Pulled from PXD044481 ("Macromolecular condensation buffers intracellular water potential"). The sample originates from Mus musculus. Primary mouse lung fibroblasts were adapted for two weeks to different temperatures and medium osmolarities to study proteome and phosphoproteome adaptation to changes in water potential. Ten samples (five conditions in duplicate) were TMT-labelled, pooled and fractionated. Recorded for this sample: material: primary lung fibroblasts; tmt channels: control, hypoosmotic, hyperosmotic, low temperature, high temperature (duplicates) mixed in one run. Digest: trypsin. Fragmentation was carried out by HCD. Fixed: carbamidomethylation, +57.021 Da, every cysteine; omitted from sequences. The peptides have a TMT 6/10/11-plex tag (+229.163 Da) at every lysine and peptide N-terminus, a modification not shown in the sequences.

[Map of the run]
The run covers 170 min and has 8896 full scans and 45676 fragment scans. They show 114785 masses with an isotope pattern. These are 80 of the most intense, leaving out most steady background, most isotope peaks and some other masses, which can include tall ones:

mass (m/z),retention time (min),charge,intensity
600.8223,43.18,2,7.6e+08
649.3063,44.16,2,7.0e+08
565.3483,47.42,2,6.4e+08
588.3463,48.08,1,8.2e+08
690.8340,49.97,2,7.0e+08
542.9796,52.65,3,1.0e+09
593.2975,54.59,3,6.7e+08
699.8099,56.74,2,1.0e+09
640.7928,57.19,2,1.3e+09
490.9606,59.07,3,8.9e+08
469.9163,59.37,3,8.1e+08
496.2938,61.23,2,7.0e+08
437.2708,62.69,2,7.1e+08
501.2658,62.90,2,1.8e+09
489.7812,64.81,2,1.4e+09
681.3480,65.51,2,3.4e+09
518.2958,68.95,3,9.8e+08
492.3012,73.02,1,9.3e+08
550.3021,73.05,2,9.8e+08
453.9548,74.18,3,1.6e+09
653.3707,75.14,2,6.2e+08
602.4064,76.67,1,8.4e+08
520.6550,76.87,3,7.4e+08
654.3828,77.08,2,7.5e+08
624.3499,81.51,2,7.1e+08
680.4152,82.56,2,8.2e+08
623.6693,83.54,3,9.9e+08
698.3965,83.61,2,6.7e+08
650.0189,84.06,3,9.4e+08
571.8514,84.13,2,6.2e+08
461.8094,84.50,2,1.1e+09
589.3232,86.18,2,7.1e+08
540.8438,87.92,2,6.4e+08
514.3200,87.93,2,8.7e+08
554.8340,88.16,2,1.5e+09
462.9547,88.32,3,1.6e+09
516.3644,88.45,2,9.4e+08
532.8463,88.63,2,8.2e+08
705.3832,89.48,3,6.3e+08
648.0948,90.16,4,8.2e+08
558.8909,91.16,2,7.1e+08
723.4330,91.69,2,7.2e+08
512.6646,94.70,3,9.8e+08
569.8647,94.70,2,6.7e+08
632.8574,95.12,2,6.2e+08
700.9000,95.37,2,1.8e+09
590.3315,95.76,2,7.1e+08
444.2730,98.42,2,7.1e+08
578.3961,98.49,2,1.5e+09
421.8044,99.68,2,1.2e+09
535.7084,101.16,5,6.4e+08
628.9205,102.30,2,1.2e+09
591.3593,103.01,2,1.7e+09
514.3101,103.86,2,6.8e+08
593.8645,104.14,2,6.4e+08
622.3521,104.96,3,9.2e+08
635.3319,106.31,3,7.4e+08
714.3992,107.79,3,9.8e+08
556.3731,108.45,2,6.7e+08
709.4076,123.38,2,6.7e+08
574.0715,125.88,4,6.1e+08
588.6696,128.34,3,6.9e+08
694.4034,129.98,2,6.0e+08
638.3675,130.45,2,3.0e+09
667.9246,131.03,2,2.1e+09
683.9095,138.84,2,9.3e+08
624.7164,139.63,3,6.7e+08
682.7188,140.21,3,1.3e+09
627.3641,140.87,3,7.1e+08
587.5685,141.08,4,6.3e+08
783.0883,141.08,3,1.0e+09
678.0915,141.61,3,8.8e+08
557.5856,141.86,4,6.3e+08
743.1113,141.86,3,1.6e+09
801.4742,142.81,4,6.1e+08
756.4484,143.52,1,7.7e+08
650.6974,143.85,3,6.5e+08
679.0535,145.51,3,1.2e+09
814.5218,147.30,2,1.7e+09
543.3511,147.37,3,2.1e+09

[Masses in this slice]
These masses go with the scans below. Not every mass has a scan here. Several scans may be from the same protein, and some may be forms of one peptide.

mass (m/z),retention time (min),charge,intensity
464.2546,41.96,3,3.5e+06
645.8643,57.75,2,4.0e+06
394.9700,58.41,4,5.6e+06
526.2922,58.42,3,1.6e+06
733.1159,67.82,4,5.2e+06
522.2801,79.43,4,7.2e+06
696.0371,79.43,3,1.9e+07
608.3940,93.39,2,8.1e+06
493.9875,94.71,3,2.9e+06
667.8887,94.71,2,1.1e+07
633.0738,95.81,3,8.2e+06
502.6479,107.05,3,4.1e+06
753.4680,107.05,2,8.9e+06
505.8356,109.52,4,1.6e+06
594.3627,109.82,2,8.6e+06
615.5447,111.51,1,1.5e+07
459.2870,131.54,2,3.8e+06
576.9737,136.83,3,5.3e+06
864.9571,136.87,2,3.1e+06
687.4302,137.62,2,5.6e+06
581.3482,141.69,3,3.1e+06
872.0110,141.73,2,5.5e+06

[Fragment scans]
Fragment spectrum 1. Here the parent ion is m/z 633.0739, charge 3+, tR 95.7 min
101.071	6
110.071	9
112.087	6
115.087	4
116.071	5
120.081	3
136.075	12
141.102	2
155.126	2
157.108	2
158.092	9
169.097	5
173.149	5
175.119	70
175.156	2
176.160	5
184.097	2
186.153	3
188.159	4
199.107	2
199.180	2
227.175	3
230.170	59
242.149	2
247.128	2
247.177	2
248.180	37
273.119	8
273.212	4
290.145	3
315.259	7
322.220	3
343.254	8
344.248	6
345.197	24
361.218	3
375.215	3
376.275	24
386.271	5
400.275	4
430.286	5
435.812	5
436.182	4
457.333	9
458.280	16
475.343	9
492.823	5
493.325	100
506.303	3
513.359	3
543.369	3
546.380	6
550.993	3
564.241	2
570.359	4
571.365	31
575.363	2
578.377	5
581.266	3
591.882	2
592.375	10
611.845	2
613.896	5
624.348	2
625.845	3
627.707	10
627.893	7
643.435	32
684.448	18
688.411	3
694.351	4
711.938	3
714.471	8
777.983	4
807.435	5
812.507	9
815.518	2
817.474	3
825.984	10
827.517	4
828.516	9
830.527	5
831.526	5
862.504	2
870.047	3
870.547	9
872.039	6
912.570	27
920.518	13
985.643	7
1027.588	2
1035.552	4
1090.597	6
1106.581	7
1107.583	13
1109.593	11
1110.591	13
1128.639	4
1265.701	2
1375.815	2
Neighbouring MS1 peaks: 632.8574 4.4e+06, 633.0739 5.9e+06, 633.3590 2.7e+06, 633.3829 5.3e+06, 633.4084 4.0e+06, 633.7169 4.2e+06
Annotation: 230.170 [whole tag]; 315.259 [a1+]; 322.220 [y4++]; 343.254 [b1+]; 376.275 [y1+]; 400.275 [b2+]; 435.812 [b4++]; 457.333 [y2-H2O+]; 475.343 [y2+]; 493.325 [b5++]; 513.359 [b3+]; 546.380 [y3+]; 592.375 [b7++]; 627.893 [b8++]; 643.435 [y4+]; 711.938 [b10++]; 714.471 [y5+]; 777.983 [y11++]; 815.518 [y6+]; 912.570 [y7+]; 985.643 [b5+]; 1027.588 [y8+]
Proposed peptide: IGLKDPTAPAVK
ID confidence: very high, 99%
From: Nesprin-2 (Syne2, Q6ZWQ0)

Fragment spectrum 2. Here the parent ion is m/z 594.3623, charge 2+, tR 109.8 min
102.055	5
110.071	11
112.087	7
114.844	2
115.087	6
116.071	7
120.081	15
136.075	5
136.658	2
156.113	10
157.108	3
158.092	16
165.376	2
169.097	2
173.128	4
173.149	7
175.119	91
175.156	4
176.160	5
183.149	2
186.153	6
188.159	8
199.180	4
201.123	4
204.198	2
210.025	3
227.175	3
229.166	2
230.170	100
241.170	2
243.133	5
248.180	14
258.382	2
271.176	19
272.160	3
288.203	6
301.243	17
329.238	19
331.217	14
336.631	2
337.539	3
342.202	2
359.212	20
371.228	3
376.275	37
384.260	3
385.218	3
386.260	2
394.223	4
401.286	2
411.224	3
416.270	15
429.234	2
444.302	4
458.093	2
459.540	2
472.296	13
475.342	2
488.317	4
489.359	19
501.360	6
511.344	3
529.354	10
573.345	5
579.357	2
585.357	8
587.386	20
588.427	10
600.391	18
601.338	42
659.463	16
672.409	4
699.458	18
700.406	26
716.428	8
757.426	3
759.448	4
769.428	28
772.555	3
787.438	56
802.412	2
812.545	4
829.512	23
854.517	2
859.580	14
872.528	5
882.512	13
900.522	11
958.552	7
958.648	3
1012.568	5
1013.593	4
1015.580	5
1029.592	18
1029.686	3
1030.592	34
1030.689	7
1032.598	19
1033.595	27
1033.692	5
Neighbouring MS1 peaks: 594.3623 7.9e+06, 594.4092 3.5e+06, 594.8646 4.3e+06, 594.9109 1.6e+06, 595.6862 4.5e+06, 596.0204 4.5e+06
Annotation: 102.055 [imm(E)]; 112.087 [imm(R-NH3)]; 157.108 [y1-H2O+]; 158.092 [y1-NH3+]; 175.119 [y1+]; 230.170 [whole tag]; 271.176 [y2-NH3+]; 288.203 [y2+]; 331.217 [a1+]; 342.202 [int LEV]; 359.212 [b1+]; 384.260 [y3-NH3+]; 401.286 [y3+]; 429.234 [int LEVS]; 444.302 [a2+]; 472.296 [b2+]; 488.317 [y4+]; 573.345 [a3+]; 585.357 [precursor-H2O++]; 587.386 [y5+]; 601.338 [b3+]; 672.409 [a4+]; 700.406 [b4+]; 716.428 [y6+]; 759.448 [a5+]; 769.428 [b5-H2O+]; 787.438 [b5+]; 829.512 [y7+]; 872.528 [a6+]; 882.512 [b6-H2O+]; 900.522 [b6+]
Proposed peptide: ELEVSILR
ID confidence: very high, 99%
From: Nesprin-2 (Syne2, Q6ZWQ0)
Probable second peptide in the scan: VSIAVIK, 2+, precursor 594.41. Ions: 376.275 [y1+]; 416.270 [b2+]; 489.359 [y2+]; 529.354 [b3+]; 588.427 [y3+]; 600.391 [b4+]; 659.463 [y4+]; 699.458 [b5+]; 812.545 [b6+]; 859.580 [y6+]

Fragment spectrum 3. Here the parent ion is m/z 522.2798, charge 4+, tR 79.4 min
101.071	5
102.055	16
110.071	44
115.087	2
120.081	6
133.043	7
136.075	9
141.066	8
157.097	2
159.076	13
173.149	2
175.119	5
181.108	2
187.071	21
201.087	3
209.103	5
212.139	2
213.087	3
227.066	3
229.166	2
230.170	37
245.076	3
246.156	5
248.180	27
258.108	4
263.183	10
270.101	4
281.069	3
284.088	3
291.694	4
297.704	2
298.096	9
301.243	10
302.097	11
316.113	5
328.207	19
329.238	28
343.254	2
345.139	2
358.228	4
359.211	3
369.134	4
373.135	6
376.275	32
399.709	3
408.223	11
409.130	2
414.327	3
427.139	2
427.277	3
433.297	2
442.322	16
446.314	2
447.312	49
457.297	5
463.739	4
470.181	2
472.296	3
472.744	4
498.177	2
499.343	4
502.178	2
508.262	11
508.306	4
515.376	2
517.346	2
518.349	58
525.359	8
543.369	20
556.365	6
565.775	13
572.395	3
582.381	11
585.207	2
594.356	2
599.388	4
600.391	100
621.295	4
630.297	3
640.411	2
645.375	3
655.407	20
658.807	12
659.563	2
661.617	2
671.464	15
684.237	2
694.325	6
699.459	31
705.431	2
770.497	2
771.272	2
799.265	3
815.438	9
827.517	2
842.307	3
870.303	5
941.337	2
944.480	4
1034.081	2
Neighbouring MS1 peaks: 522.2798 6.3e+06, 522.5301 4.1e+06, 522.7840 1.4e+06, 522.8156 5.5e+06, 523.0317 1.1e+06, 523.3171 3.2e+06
Annotation: 102.055 [imm(E)]; 110.071 [imm(H)]; 133.043 [imm(C(cam))]; 141.066 [int TG-H2O]; 157.097 [int GV]; 159.076 [int TG]; 181.108 [int HA-CO]; 187.071 [int GE]; 201.087 [int AE]; 209.103 [int HA]; 227.066 [int ED-H2O]; 230.170 [whole tag]; 245.076 [int ED]; 258.108 [int AGE]; 270.101 [int CH-CO]; 284.088 [int GED-H2O]; 298.096 [int CH]; 301.243 [a1+]; 302.097 [int GED]; 316.113 [int EDA]; 328.207 [y4++]; 329.238 [b1+]; 369.134 [int CHA]; 373.135 [int AGED]; 376.275 [y1+]; 399.709 [y5-NH3++]; 408.223 [y5++]; 409.130 [int ECH-H2O]; 414.327 [a2+]; 427.139 [int ECH]; 442.322 [b2+]; 447.312 [y2+]; 463.739 [y6-H2O++]; 472.744 [y6++]; 498.177 [int AECH]; 508.262 [y7++]; 515.376 [a3+]; 518.349 [y3+]; 525.359 [b3-H2O+]; 543.369 [b3+]; 565.775 [y8++]; 572.395 [a4+]; 582.381 [b4-H2O+]; 600.391 [b4+]; 621.295 [y9-H2O++]; 630.297 [y9++]; 655.407 [y4+]; 658.807 [y10++]; 671.464 [a5+]; 694.325 [y11++]; 699.459 [b5+]; 770.497 [b6+]; 815.438 [y5+]; 827.517 [b7+]; 944.480 [y6+]
Proposed peptide: VLTGVAGEDAECHAAK
ID confidence: very high, 99%
From: Importin-7 (Ipo7, Q9EPL8)

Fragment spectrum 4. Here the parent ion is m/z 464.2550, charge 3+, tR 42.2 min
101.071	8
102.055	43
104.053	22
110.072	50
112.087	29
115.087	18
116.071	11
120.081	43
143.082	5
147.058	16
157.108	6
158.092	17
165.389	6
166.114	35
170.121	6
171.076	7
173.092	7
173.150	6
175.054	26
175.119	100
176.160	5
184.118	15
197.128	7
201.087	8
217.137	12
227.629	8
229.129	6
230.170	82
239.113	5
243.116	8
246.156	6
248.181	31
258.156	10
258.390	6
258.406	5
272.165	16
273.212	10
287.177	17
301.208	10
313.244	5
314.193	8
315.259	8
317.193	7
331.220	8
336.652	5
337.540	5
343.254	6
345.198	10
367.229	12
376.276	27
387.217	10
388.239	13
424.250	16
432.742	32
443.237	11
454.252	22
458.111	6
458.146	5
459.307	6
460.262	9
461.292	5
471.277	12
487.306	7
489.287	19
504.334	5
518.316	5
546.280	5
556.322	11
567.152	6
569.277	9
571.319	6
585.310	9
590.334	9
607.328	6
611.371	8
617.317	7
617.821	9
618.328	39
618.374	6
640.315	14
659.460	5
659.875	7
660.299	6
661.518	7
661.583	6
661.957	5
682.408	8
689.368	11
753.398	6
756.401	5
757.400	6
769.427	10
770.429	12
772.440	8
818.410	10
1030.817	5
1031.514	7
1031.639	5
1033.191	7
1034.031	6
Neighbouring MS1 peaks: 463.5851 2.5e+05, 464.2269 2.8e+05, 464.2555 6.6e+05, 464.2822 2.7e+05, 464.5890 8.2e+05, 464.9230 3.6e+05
Annotation: 102.055 [imm(E)]; 112.087 [imm(R-NH3)]; 157.108 [y1-H2O+]; 158.092 [y1-NH3+]; 166.114 [y2++]; 175.119 [y1+]; 230.170 [whole tag]; 273.212 [a1+]; 287.177 [y4++]; 301.208 [b1+]; 314.193 [y2-NH3+]; 331.220 [y2+]; 387.217 [y6++]; 388.239 [b2+]; 443.237 [y3-NH3+]; 460.262 [y3+]; 461.292 [a3+]; 471.277 [b3-H2O+]; 489.287 [b3+]; 556.322 [y4-NH3+]; 590.334 [a4+]; 618.328 [b4+]; 689.368 [b5+]; 756.401 [y6-NH3+]; 818.410 [b6+]
Proposed peptide: ASTEAELERR
ID confidence: very high, 99%
From: Nesprin-2 (Syne2, Q6ZWQ0)

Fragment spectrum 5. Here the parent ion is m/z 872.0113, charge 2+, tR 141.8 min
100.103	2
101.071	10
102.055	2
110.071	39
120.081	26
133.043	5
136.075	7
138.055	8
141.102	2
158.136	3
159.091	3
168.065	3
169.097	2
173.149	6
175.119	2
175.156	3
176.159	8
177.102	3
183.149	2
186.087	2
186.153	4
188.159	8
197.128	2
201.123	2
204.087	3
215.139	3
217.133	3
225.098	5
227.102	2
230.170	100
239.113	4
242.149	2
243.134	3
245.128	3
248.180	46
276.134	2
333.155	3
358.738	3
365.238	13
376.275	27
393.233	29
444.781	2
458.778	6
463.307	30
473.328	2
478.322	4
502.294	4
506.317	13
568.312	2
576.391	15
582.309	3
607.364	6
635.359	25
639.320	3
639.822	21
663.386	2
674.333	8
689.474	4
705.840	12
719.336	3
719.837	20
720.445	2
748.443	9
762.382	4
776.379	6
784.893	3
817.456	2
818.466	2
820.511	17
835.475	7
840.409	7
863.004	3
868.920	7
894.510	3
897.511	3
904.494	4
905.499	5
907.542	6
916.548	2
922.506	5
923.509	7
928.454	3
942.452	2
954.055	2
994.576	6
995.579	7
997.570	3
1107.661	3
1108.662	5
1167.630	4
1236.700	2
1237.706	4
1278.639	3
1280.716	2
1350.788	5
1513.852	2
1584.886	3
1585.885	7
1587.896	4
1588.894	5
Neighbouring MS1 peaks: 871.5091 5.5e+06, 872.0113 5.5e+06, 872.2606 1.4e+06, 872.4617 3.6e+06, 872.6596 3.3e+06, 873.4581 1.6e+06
Annotation: 102.055 [imm(E)]; 120.081 [imm(F)]; 136.075 [imm(Y)]; 230.170 [whole tag]; 365.238 [a1+]; 376.275 [y1+]; 393.233 [b1+]; 463.307 [y2+]; 478.322 [a2+]; 506.317 [b2+]; 576.391 [y3+]; 607.364 [a3+]; 635.359 [b3+]; 720.445 [a4+]; 748.443 [b4+]; 820.511 [y5+]; 835.475 [b5+]; 894.510 [a6+]; 904.494 [b6-H2O+]; 905.499 [b6-H2O+ isotope]; 907.542 [y6+]; 922.506 [b6+]; 923.509 [b6+ isotope]; 994.576 [y7+]; 995.579 [y7+ isotope]; 1107.661 [y8+]; 1108.662 [y8+ isotope]; 1236.700 [y9+]; 1237.706 [y9+ isotope]
Proposed peptide: YLELSSPFLSK as its M+1 isotope
ID confidence: very high, 99%
From: Nesprin-2 (Syne2, Q6ZWQ0)

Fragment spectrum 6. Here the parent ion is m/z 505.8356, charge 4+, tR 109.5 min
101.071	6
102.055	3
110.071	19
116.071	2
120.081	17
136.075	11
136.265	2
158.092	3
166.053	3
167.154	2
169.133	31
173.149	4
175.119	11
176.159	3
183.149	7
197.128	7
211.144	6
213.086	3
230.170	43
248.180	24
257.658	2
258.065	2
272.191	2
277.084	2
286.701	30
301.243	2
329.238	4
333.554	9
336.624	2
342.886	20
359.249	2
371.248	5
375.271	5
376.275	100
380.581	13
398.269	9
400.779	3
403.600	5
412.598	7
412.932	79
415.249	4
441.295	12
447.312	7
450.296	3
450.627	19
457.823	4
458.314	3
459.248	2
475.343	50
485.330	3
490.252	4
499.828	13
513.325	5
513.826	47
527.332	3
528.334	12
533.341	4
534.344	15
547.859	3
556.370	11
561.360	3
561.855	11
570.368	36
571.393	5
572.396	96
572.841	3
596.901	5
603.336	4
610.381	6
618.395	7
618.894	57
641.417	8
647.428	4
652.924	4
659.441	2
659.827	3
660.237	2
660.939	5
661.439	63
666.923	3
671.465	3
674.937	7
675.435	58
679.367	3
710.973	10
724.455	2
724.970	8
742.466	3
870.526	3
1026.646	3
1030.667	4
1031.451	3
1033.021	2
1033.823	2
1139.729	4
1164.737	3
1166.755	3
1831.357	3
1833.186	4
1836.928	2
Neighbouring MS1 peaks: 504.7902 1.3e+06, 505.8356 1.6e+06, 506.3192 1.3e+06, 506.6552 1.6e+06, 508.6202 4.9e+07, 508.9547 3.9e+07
Annotation: 102.055 [imm(E)]; 169.133 [int VP-CO]; 183.149 [int LP-CO]; 197.128 [int VP]; 211.144 [int LP]; 230.170 [whole tag]; 286.701 [y3++]; 342.886 [b5+++]; 359.249 [y1-NH3+]; 376.275 [y1+]; 380.581 [b6+++]; 400.779 [b3++]; 412.932 [b7+++]; 450.627 [b8+++]; 458.314 [y2-NH3+]; 475.343 [y2+]; 513.826 [b5++]; 561.360 [b6-H2O++]; 561.855 [b6-NH3++]; 570.368 [b6++]; 572.396 [y3+]; 610.381 [b7-NH3++]; 618.894 [b7++]; 666.923 [b8-NH3++]; 671.465 [y4+]; 675.435 [b8++]; 724.970 [b9++]; 1026.646 [b5+]; 1139.729 [b6+]
Proposed peptide: RKGPELPLVPVK
ID confidence: very high, 99%
From: U5 small nuclear ribonucleoprotein 40 kDa protein (Snrnp40, Q6PE01)
Probable second peptide in the scan: NALLTQISAK, 3+, precursor 506.32. Ions: 415.249 [b2+]; 447.312 [y2+]; 528.334 [b3+]; 534.344 [y3+]; 641.417 [b4+]; 647.428 [y4+]; 742.466 [b5+]; 870.526 [b6+]

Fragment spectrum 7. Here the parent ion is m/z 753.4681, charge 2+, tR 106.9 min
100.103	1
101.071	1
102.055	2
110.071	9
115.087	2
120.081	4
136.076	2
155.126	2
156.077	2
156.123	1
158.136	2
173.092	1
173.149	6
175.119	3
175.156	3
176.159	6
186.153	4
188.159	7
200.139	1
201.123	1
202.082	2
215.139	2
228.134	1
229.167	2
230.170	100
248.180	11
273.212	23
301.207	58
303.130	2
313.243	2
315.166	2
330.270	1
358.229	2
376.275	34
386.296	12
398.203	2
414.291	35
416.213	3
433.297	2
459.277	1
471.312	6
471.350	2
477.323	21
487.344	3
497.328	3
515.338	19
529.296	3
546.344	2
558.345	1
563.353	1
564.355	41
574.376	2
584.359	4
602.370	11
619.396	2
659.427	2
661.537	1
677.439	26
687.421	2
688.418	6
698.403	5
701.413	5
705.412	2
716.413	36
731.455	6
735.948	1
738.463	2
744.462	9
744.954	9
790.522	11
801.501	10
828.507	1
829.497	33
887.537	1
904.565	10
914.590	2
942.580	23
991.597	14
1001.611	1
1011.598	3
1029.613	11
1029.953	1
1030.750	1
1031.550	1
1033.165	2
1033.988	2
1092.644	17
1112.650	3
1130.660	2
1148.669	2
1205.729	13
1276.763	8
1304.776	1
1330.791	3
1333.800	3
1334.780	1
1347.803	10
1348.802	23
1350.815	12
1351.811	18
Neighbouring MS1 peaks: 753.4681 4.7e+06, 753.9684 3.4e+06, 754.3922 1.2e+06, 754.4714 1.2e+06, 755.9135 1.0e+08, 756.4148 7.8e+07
Annotation: 200.139 [int NL-CO]; 201.123 [int LS]; 202.082 [int SN]; 215.139 [int LT]; 228.134 [int NL]; 230.170 [whole tag]; 273.212 [a1+]; 301.207 [b1+]; 303.130 [int TSN]; 315.166 [int SNL]; 376.275 [y1+]; 386.296 [a2+]; 414.291 [b2+]; 416.213 [int LTSN]; 477.323 [y2+]; 487.344 [a3+]; 497.328 [b3-H2O+]; 515.338 [b3+]; 546.344 [y3-H2O+]; 564.355 [y3+]; 574.376 [a4+]; 584.359 [b4-H2O+]; 602.370 [b4+]; 659.427 [y4-H2O+]; 677.439 [y4+]; 688.418 [a5+]; 698.403 [b5-H2O+]; 716.413 [b5+]; 744.462 [precursor-H2O++]; 744.954 [precursor-NH3++]; 790.522 [y5+]; 801.501 [a6+]; 829.497 [b6+]; 887.537 [y6-NH3+]; 904.565 [y6+]; 914.590 [a7+]; 942.580 [b7+]; 991.597 [y7+]; 1001.611 [a8+]; 1011.598 [b8-H2O+]; 1029.613 [b8+]; 1092.644 [y8+]; 1112.650 [b9-H2O+]; 1130.660 [b9+]; 1205.729 [y9+]
Proposed peptide: ALTSNLLSTK
ID confidence: very high, 99%
From: Nesprin-2 (Syne2, Q6ZWQ0)

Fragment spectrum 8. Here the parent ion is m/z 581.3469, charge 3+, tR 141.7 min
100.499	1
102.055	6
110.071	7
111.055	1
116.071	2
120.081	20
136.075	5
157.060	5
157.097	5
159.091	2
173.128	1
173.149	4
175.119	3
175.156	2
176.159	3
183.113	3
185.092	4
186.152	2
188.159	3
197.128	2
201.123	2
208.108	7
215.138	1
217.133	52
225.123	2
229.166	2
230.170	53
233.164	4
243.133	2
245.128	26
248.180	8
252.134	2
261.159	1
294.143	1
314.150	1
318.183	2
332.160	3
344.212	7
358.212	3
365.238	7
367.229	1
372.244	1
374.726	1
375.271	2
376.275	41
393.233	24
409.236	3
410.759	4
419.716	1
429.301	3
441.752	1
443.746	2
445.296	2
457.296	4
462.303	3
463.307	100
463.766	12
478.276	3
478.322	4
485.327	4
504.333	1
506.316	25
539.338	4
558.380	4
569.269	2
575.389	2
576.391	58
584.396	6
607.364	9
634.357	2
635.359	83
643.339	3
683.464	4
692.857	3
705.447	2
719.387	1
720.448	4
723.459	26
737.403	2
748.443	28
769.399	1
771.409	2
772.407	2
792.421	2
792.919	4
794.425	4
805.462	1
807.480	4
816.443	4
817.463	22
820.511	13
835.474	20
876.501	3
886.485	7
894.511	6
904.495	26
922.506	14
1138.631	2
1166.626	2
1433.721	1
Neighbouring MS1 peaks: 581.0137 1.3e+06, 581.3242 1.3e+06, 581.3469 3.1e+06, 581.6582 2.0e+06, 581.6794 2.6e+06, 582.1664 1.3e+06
Annotation: 102.055 [imm(E)]; 120.081 [imm(F)]; 136.075 [imm(Y)]; 157.097 [int SP-CO]; 173.128 [int LS-CO]; 183.113 [int LS-H2O]; 185.092 [int SP]; 201.123 [int LS]; 215.138 [int LE-CO]; 217.133 [int PF-CO]; 225.123 [int LE-H2O]; 230.170 [whole tag]; 233.164 [int FL-CO]; 243.133 [int LE]; 245.128 [int PF]; 261.159 [int FL]; 314.150 [int SPF-H2O]; 332.160 [int SPF]; 358.212 [int PFL]; 365.238 [a1+]; 376.275 [y1+]; 393.233 [b1+]; 410.759 [y5++]; 445.296 [y2-H2O+]; 463.307 [y2+]; 478.322 [a2+]; 506.316 [b2+]; 558.380 [y3-H2O+]; 576.391 [y3+]; 607.364 [a3+]; 635.359 [b3+]; 705.447 [y4-H2O+]; 720.448 [a4+]; 723.459 [y4+]; 748.443 [b4+]; 807.480 [a5+]; 817.463 [b5-H2O+]; 820.511 [y5+]; 835.474 [b5+]; 894.511 [a6+]; 904.495 [b6-H2O+]; 922.506 [b6+]; 1138.631 [a8+]; 1166.626 [b8+]
Proposed peptide: YLELSSPFLSK
ID confidence: high, 90%
From: Nesprin-2 (Syne2, Q6ZWQ0)

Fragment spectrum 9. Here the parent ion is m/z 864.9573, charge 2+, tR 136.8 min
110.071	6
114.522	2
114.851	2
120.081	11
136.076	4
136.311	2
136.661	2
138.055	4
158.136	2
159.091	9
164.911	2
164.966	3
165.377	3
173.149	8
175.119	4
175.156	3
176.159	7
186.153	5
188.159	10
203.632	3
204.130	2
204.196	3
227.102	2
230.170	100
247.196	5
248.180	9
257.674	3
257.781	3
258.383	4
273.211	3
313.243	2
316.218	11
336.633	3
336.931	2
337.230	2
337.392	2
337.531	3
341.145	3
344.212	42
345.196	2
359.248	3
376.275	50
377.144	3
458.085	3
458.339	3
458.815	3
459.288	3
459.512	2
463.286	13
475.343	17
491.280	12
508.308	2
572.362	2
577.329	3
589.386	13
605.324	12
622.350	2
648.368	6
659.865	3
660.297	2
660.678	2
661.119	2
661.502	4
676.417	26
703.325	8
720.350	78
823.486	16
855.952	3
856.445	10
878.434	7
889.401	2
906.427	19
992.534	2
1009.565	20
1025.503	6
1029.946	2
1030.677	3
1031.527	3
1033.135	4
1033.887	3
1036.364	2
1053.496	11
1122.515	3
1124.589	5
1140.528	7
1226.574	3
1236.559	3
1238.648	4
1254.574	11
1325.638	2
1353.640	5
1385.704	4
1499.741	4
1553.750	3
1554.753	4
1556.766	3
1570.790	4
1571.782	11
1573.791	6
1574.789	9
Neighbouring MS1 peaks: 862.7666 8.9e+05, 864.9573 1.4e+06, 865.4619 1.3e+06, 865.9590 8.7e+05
Annotation: 120.081 [imm(F)]; 159.091 [imm(W)]; 230.170 [whole tag]; 316.218 [a1+]; 344.212 [b1+]; 359.248 [y1-NH3+]; 376.275 [y1+]; 377.144 [int FND]; 463.286 [a2+]; 475.343 [y2+]; 491.280 [b2+]; 572.362 [y3-NH3+]; 577.329 [a3+]; 589.386 [y3+]; 605.324 [b3+]; 676.417 [y4+]; 703.325 [b4-NH3+]; 720.350 [b4+]; 823.486 [y5+]; 855.952 [precursor-H2O++]; 856.445 [precursor-NH3++]; 878.434 [a5+]; 889.401 [b5-NH3+]; 906.427 [b5+]; 992.534 [y6-NH3+]; 1009.565 [y6+]; 1025.503 [a6+]; 1053.496 [b6+]; 1122.515 [b7-H2O+]; 1124.589 [y7+]; 1140.528 [b7+]; 1226.574 [a8+]; 1236.559 [b8-H2O+]; 1254.574 [b8+]; 1325.638 [a9+]; 1353.640 [b9+]; 1385.704 [y9+]
Proposed peptide: NFNDWFSNVK
ID confidence: very high, 99%
From: Nesprin-2 (Syne2, Q6ZWQ0)

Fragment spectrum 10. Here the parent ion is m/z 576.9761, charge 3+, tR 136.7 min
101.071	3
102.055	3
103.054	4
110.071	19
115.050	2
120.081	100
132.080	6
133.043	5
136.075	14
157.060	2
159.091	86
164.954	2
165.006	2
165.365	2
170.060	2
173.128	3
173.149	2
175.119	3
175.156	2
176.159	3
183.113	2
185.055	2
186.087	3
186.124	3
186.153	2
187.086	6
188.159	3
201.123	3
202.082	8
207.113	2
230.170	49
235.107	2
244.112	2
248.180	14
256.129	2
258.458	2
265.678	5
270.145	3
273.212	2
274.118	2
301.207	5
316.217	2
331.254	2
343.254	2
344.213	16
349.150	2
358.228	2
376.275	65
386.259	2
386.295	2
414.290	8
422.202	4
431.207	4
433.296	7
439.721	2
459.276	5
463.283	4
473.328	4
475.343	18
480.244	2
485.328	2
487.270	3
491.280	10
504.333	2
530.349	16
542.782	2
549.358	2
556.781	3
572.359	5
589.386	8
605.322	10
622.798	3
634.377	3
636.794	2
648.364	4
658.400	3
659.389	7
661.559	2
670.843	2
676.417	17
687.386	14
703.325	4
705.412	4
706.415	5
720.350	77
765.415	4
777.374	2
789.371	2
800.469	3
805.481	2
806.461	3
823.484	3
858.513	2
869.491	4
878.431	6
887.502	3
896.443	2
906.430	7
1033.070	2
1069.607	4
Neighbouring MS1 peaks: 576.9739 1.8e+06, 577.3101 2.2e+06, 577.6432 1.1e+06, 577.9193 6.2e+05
The same neutral mass as scan 9, in a different charge state and at about the same time. The peaks in common include that scan's b3+, b4+, b5+, y1+, y2+, y3+, y4+ and y5+.
Annotation: 120.081 [imm(F)]; 159.091 [imm(W)]; 202.082 [int SN]; 207.113 [int FS-CO]; 230.170 [whole tag]; 235.107 [int FS]; 316.217 [a1+]; 344.213 [b1+]; 349.150 [int FSN]; 376.275 [y1+]; 463.283 [a2+]; 475.343 [y2+]; 491.280 [b2+]; 572.359 [y3-NH3+]; 589.386 [y3+]; 605.322 [b3+]; 659.389 [y4-NH3+]; 676.417 [y4+]; 703.325 [b4-NH3+]; 720.350 [b4+]; 805.481 [y5-H2O+]; 806.461 [y5-NH3+]; 823.484 [y5+]; 878.431 [a5+]; 906.430 [b5+]
Proposed peptide: NFNDWFSNVK
ID confidence: very high, 99%
From: Nesprin-2 (Syne2, Q6ZWQ0)
Probable second peptide in the scan: AGTLDLSLSLPGK, 3+, precursor 577.35. Ions: 358.228 [b2+]; 433.296 [y2+]; 459.276 [b3+]; 530.349 [y3+]; 687.386 [b5+]; 800.469 [b6+]; 887.502 [b7+]

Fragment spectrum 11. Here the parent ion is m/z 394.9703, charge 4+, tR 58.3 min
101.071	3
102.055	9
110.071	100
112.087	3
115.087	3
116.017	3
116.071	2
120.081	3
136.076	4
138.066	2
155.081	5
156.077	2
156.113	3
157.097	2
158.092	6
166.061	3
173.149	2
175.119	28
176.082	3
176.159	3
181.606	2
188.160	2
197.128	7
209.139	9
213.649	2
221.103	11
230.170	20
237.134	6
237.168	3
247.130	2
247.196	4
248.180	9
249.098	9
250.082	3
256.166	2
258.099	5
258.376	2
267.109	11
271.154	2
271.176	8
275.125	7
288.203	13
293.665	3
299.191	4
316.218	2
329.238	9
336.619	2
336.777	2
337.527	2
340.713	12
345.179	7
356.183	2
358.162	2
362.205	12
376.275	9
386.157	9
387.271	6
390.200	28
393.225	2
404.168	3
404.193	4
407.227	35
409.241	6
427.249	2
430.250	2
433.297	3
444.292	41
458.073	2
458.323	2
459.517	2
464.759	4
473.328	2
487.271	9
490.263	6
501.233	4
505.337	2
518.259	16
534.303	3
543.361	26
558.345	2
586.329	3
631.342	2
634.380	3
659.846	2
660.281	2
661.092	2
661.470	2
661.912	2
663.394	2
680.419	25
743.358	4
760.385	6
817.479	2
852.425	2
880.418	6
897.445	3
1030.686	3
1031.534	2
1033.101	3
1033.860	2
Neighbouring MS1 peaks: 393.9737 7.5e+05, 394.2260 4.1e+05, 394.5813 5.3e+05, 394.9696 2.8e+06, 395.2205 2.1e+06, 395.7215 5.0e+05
Annotation: 101.071 [imm(Q)]; 102.055 [imm(E)]; 110.071 [imm(H)]; 112.087 [imm(R-NH3)]; 157.097 [int VG]; 158.092 [y1-NH3+]; 175.119 [y1+]; 209.139 [int HV-CO]; 230.170 [whole tag]; 237.134 [int HV]; 247.130 [int HH-CO]; 249.098 [int EH-H2O]; 256.166 [int VGV]; 267.109 [int EH]; 271.176 [y2-NH3+]; 275.125 [int HH]; 288.203 [y2+]; 340.713 [y6++]; 362.205 [a1+]; 386.157 [int EHH-H2O]; 387.271 [y3+]; 390.200 [b1+]; 393.225 [int HVGV]; 404.168 [int EHH]; 409.241 [y7++]; 444.292 [y4+]; 464.759 [y8-H2O++]; 490.263 [a2+]; 501.233 [b2-NH3+]; 518.259 [b2+]; 543.361 [y5+]; 631.342 [b3+]; 663.394 [y6-NH3+]; 680.419 [y6+]; 743.358 [b4-NH3+]; 760.385 [b4+]; 817.479 [y7+]; 880.418 [b5-NH3+]; 897.445 [b5+]
Proposed peptide: CQLEHHVGVLR
ID confidence: very high, 99%
From: Nesprin-2 (Syne2, Q6ZWQ0)

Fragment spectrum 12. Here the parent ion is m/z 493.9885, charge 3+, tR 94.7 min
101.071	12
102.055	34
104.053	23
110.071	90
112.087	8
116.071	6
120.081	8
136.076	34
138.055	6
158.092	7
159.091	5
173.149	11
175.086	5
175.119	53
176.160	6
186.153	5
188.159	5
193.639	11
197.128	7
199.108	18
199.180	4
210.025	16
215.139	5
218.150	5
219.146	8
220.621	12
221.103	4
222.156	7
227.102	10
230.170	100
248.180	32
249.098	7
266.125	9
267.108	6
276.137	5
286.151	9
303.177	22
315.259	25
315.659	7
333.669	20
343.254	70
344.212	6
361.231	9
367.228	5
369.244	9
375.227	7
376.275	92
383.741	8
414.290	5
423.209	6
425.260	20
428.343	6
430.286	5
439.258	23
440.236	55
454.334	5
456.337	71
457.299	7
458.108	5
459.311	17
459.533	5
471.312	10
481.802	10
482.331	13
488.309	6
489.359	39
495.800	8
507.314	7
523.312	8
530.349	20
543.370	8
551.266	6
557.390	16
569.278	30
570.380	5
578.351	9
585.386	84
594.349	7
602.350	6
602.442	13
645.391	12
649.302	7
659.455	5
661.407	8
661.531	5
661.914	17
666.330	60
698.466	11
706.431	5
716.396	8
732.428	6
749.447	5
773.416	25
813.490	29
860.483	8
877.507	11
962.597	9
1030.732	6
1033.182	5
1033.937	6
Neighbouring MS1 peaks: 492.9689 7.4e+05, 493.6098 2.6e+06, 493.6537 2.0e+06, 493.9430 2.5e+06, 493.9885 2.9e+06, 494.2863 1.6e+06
Annotation: 101.071 [imm(Q)]; 112.087 [imm(R-NH3)]; 136.076 [imm(Y)]; 193.639 [b1++]; 230.170 [whole tag]; 375.227 [b4++]; 376.275 [y1+]; 439.258 [b5++]; 481.802 [y6-H2O++]; 482.331 [b2-NH3+]; 489.359 [y2+]; 495.800 [b6++]; 602.442 [y3+]; 645.391 [b3-NH3+]; 732.428 [b4-NH3+]; 749.447 [b4+]; 860.483 [b5-NH3+]; 877.507 [b5+]
Proposed peptide: RLYSQLIK as its M+1 isotope
ID confidence: very high, 98%
From: Nesprin-2 (Syne2, Q6ZWQ0)

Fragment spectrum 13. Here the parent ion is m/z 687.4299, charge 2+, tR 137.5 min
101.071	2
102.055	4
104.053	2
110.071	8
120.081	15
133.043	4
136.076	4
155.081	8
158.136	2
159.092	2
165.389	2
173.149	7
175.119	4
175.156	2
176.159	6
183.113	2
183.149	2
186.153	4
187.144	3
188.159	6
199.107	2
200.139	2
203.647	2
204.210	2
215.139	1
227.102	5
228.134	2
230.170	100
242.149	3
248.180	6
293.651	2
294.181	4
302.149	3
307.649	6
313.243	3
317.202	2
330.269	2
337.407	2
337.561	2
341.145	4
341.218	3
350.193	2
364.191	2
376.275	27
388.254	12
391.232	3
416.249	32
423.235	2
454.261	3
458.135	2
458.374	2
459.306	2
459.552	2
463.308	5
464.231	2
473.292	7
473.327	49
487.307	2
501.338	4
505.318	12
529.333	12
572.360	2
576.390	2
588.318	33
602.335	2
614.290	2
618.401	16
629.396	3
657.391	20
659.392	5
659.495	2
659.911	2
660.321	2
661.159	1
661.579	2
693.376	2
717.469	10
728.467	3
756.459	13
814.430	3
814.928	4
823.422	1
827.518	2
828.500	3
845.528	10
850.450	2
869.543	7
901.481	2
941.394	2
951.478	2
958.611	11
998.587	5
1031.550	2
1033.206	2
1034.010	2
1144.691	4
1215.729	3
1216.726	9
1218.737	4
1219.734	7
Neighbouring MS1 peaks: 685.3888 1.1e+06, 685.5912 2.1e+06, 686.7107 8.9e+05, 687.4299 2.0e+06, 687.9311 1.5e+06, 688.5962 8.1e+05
Annotation: 101.071 [imm(Q)]; 102.055 [imm(E)]; 159.092 [imm(W)]; 230.170 [whole tag]; 341.218 [int IQV]; 376.275 [y1+]; 388.254 [a1+]; 416.249 [b1+]; 487.307 [y2-H2O+]; 501.338 [a2+]; 505.318 [y2+]; 529.333 [b2+]; 618.401 [y3+]; 629.396 [a3+]; 657.391 [b3+]; 717.469 [y4+]; 728.467 [a4+]; 756.459 [b4+]; 827.518 [y5-H2O+]; 828.500 [y5-NH3+]; 845.528 [y5+]; 869.543 [b5+]; 958.611 [y6+]; 998.587 [b6+]
Proposed peptide: WIQVLEK
ID confidence: very high, 99%
From: Nesprin-2 (Syne2, Q6ZWQ0)

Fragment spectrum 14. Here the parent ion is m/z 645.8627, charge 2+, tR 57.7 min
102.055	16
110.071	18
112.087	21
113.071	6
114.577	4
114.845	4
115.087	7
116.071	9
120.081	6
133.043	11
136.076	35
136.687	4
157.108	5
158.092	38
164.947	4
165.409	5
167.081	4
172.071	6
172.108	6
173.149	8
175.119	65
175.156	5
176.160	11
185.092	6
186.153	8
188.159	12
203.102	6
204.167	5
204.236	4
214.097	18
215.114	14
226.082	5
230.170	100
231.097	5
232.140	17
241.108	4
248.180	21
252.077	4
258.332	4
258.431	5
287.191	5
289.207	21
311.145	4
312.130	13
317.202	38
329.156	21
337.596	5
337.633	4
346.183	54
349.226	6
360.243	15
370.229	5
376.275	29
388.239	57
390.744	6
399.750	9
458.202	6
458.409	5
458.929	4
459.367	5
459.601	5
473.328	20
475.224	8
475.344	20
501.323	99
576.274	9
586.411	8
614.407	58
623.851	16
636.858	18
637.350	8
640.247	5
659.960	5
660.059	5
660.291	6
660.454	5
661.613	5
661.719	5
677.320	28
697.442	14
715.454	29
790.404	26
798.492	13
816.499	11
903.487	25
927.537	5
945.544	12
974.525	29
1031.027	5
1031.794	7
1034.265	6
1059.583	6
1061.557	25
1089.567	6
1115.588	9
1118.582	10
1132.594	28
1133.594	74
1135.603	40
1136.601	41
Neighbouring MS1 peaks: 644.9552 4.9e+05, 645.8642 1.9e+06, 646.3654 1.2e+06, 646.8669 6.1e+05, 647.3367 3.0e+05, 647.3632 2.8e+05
Annotation: 102.055 [imm(E)]; 112.087 [imm(R-NH3)]; 157.108 [y1-H2O+]; 158.092 [y1-NH3+]; 172.071 [int NG]; 175.119 [y1+]; 185.092 [int TT-H2O]; 203.102 [int TT]; 215.114 [y2-NH3+]; 230.170 [whole tag]; 231.097 [int TE]; 232.140 [y2+]; 289.207 [a1+]; 317.202 [b1+]; 329.156 [y3-NH3+]; 346.183 [y3+]; 360.243 [a2+]; 370.229 [b2-H2O+]; 388.239 [b2+]; 458.202 [y4-NH3+]; 473.328 [a3+]; 475.224 [y4+]; 501.323 [b3+]; 576.274 [y5+]; 586.411 [a4+]; 614.407 [b4+]; 636.858 [precursor-H2O++]; 637.350 [precursor-NH3++]; 660.291 [y6-NH3+]; 677.320 [y6+]; 697.442 [b5-H2O+]; 715.454 [b5+]; 790.404 [y7+]; 798.492 [b6-H2O+]; 816.499 [b6+]; 903.487 [y8+]; 927.537 [b7-H2O+]; 945.544 [b7+]; 974.525 [y9+]; 1059.583 [b8+]
Proposed peptide: SALITTENGR
ID confidence: very high, 99%
From: Nesprin-2 (Syne2, Q6ZWQ0)

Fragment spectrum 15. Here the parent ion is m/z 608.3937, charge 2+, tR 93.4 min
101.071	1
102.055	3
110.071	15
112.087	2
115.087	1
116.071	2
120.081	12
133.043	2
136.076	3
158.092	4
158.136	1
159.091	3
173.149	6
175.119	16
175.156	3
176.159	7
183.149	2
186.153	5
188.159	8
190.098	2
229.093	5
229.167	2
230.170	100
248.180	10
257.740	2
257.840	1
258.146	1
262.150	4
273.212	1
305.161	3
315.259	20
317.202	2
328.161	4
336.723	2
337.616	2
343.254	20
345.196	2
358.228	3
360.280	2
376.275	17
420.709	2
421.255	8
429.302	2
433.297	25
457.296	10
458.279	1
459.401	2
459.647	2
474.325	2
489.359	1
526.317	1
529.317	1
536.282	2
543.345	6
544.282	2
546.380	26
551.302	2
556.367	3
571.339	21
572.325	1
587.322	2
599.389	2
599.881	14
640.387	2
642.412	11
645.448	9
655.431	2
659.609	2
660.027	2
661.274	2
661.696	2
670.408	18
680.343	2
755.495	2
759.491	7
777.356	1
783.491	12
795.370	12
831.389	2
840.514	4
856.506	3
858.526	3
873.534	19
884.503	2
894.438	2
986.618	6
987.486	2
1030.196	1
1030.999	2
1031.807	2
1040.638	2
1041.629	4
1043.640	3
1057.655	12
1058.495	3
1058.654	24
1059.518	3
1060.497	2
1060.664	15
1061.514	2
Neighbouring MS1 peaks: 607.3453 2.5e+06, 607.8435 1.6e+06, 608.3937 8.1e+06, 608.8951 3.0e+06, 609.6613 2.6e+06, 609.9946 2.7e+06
Annotation: 230.170 [whole tag]; 315.259 [a1+]; 328.161 [int NNV]; 343.254 [b1+]; 376.275 [y1+]; 429.302 [a2+]; 433.297 [y2+]; 457.296 [b2+]; 543.345 [a3+]; 546.380 [y3+]; 571.339 [b3+]; 599.389 [precursor-H2O++]; 599.881 [precursor-NH3++]; 642.412 [a4+]; 645.448 [y4+]; 670.408 [b4+]; 755.495 [a5+]; 759.491 [y5+]; 783.491 [b5+]; 840.514 [b6+]; 856.506 [y6-NH3+]; 873.534 [y6+]
Proposed peptide: INNVLGK
ID confidence: very high, 99%
From: Nesprin-2 (Syne2, Q6ZWQ0)

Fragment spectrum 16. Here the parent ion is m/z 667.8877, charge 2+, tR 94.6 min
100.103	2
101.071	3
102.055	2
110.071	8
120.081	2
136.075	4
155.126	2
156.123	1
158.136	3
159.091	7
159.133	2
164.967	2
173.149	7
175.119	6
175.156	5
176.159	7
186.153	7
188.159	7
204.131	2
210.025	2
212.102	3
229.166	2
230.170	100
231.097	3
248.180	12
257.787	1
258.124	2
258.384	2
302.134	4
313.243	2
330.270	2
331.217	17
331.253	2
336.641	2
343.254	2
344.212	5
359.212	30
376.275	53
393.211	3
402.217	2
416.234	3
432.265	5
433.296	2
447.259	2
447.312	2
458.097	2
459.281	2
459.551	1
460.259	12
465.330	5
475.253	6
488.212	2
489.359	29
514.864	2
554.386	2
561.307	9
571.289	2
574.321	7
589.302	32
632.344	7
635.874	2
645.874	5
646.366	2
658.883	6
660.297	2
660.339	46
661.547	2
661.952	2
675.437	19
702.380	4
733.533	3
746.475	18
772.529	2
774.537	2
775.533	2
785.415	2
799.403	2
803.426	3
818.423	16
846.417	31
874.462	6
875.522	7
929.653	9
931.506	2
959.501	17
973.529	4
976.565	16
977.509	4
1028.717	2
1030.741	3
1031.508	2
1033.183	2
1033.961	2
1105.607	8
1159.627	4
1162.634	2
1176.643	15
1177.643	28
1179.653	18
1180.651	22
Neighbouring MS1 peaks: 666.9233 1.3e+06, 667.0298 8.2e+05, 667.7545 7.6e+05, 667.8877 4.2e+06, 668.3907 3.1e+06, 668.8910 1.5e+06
Annotation: 102.055 [imm(E)]; 159.091 [imm(W)]; 230.170 [whole tag]; 231.097 [int TE]; 258.124 [int AW]; 302.134 [int TEA]; 331.217 [a1+]; 359.212 [b1+]; 376.275 [y1+]; 432.265 [a2+]; 460.259 [b2+]; 488.212 [int TEAW]; 489.359 [y2+]; 561.307 [a3+]; 571.289 [b3-H2O+]; 589.302 [b3+]; 632.344 [a4+]; 658.883 [precursor-H2O++]; 660.339 [b4+]; 675.437 [y3+]; 746.475 [y4+]; 818.423 [a5+]; 846.417 [b5+]; 875.522 [y5+]; 931.506 [a6+]; 959.501 [b6+]; 976.565 [y6+]
Proposed peptide: ETEAWLK
ID confidence: very high, 99%
From: Nesprin-2 (Syne2, Q6ZWQ0)

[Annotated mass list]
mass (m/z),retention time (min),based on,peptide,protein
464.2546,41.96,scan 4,ASTEAELERR,Syne2
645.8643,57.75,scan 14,SALITTENGR,Syne2
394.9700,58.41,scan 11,CQLEHHVGVLR,Syne2
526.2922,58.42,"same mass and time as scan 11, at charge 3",CQLEHHVGVLR,Syne2
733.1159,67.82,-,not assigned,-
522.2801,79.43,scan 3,VLTGVAGEDAECHAAK,Ipo7
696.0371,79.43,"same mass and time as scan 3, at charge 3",VLTGVAGEDAECHAAK,Ipo7
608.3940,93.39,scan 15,INNVLGK,Syne2
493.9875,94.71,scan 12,RLYSQLIK as its M+1 isotope,Syne2
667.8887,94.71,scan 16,ETEAWLK,Syne2
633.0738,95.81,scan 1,IGLKDPTAPAVK,Syne2
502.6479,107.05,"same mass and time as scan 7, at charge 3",ALTSNLLSTK,Syne2
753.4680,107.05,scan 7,ALTSNLLSTK,Syne2
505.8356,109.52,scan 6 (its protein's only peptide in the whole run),RKGPELPLVPVK,Snrnp40 (rests on one peptide)
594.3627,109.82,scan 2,ELEVSILR,Syne2
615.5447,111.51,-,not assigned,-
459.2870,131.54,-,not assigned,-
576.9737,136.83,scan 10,NFNDWFSNVK,Syne2
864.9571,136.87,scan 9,NFNDWFSNVK,Syne2
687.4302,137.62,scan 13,WIQVLEK,Syne2
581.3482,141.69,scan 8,YLELSSPFLSK,Syne2
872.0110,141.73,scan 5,YLELSSPFLSK as its M+1 isotope,Syne2

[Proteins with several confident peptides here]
- Scans 1, 2, 4, 5, 7, 8, 9, 10, 11, 12, 13, 14, 15 and 16: 12 peptides of Nesprin-2 (Syne2, Q6ZWQ0). These scans cover residues 396-402, 472-478, 852-859, 986-996, 1048-1057, 1443-1454, 1836-1845, 2854-2863, 3396-3405, 4631-4638, 4714-4724 and 5592-5598 of its 6874 residues.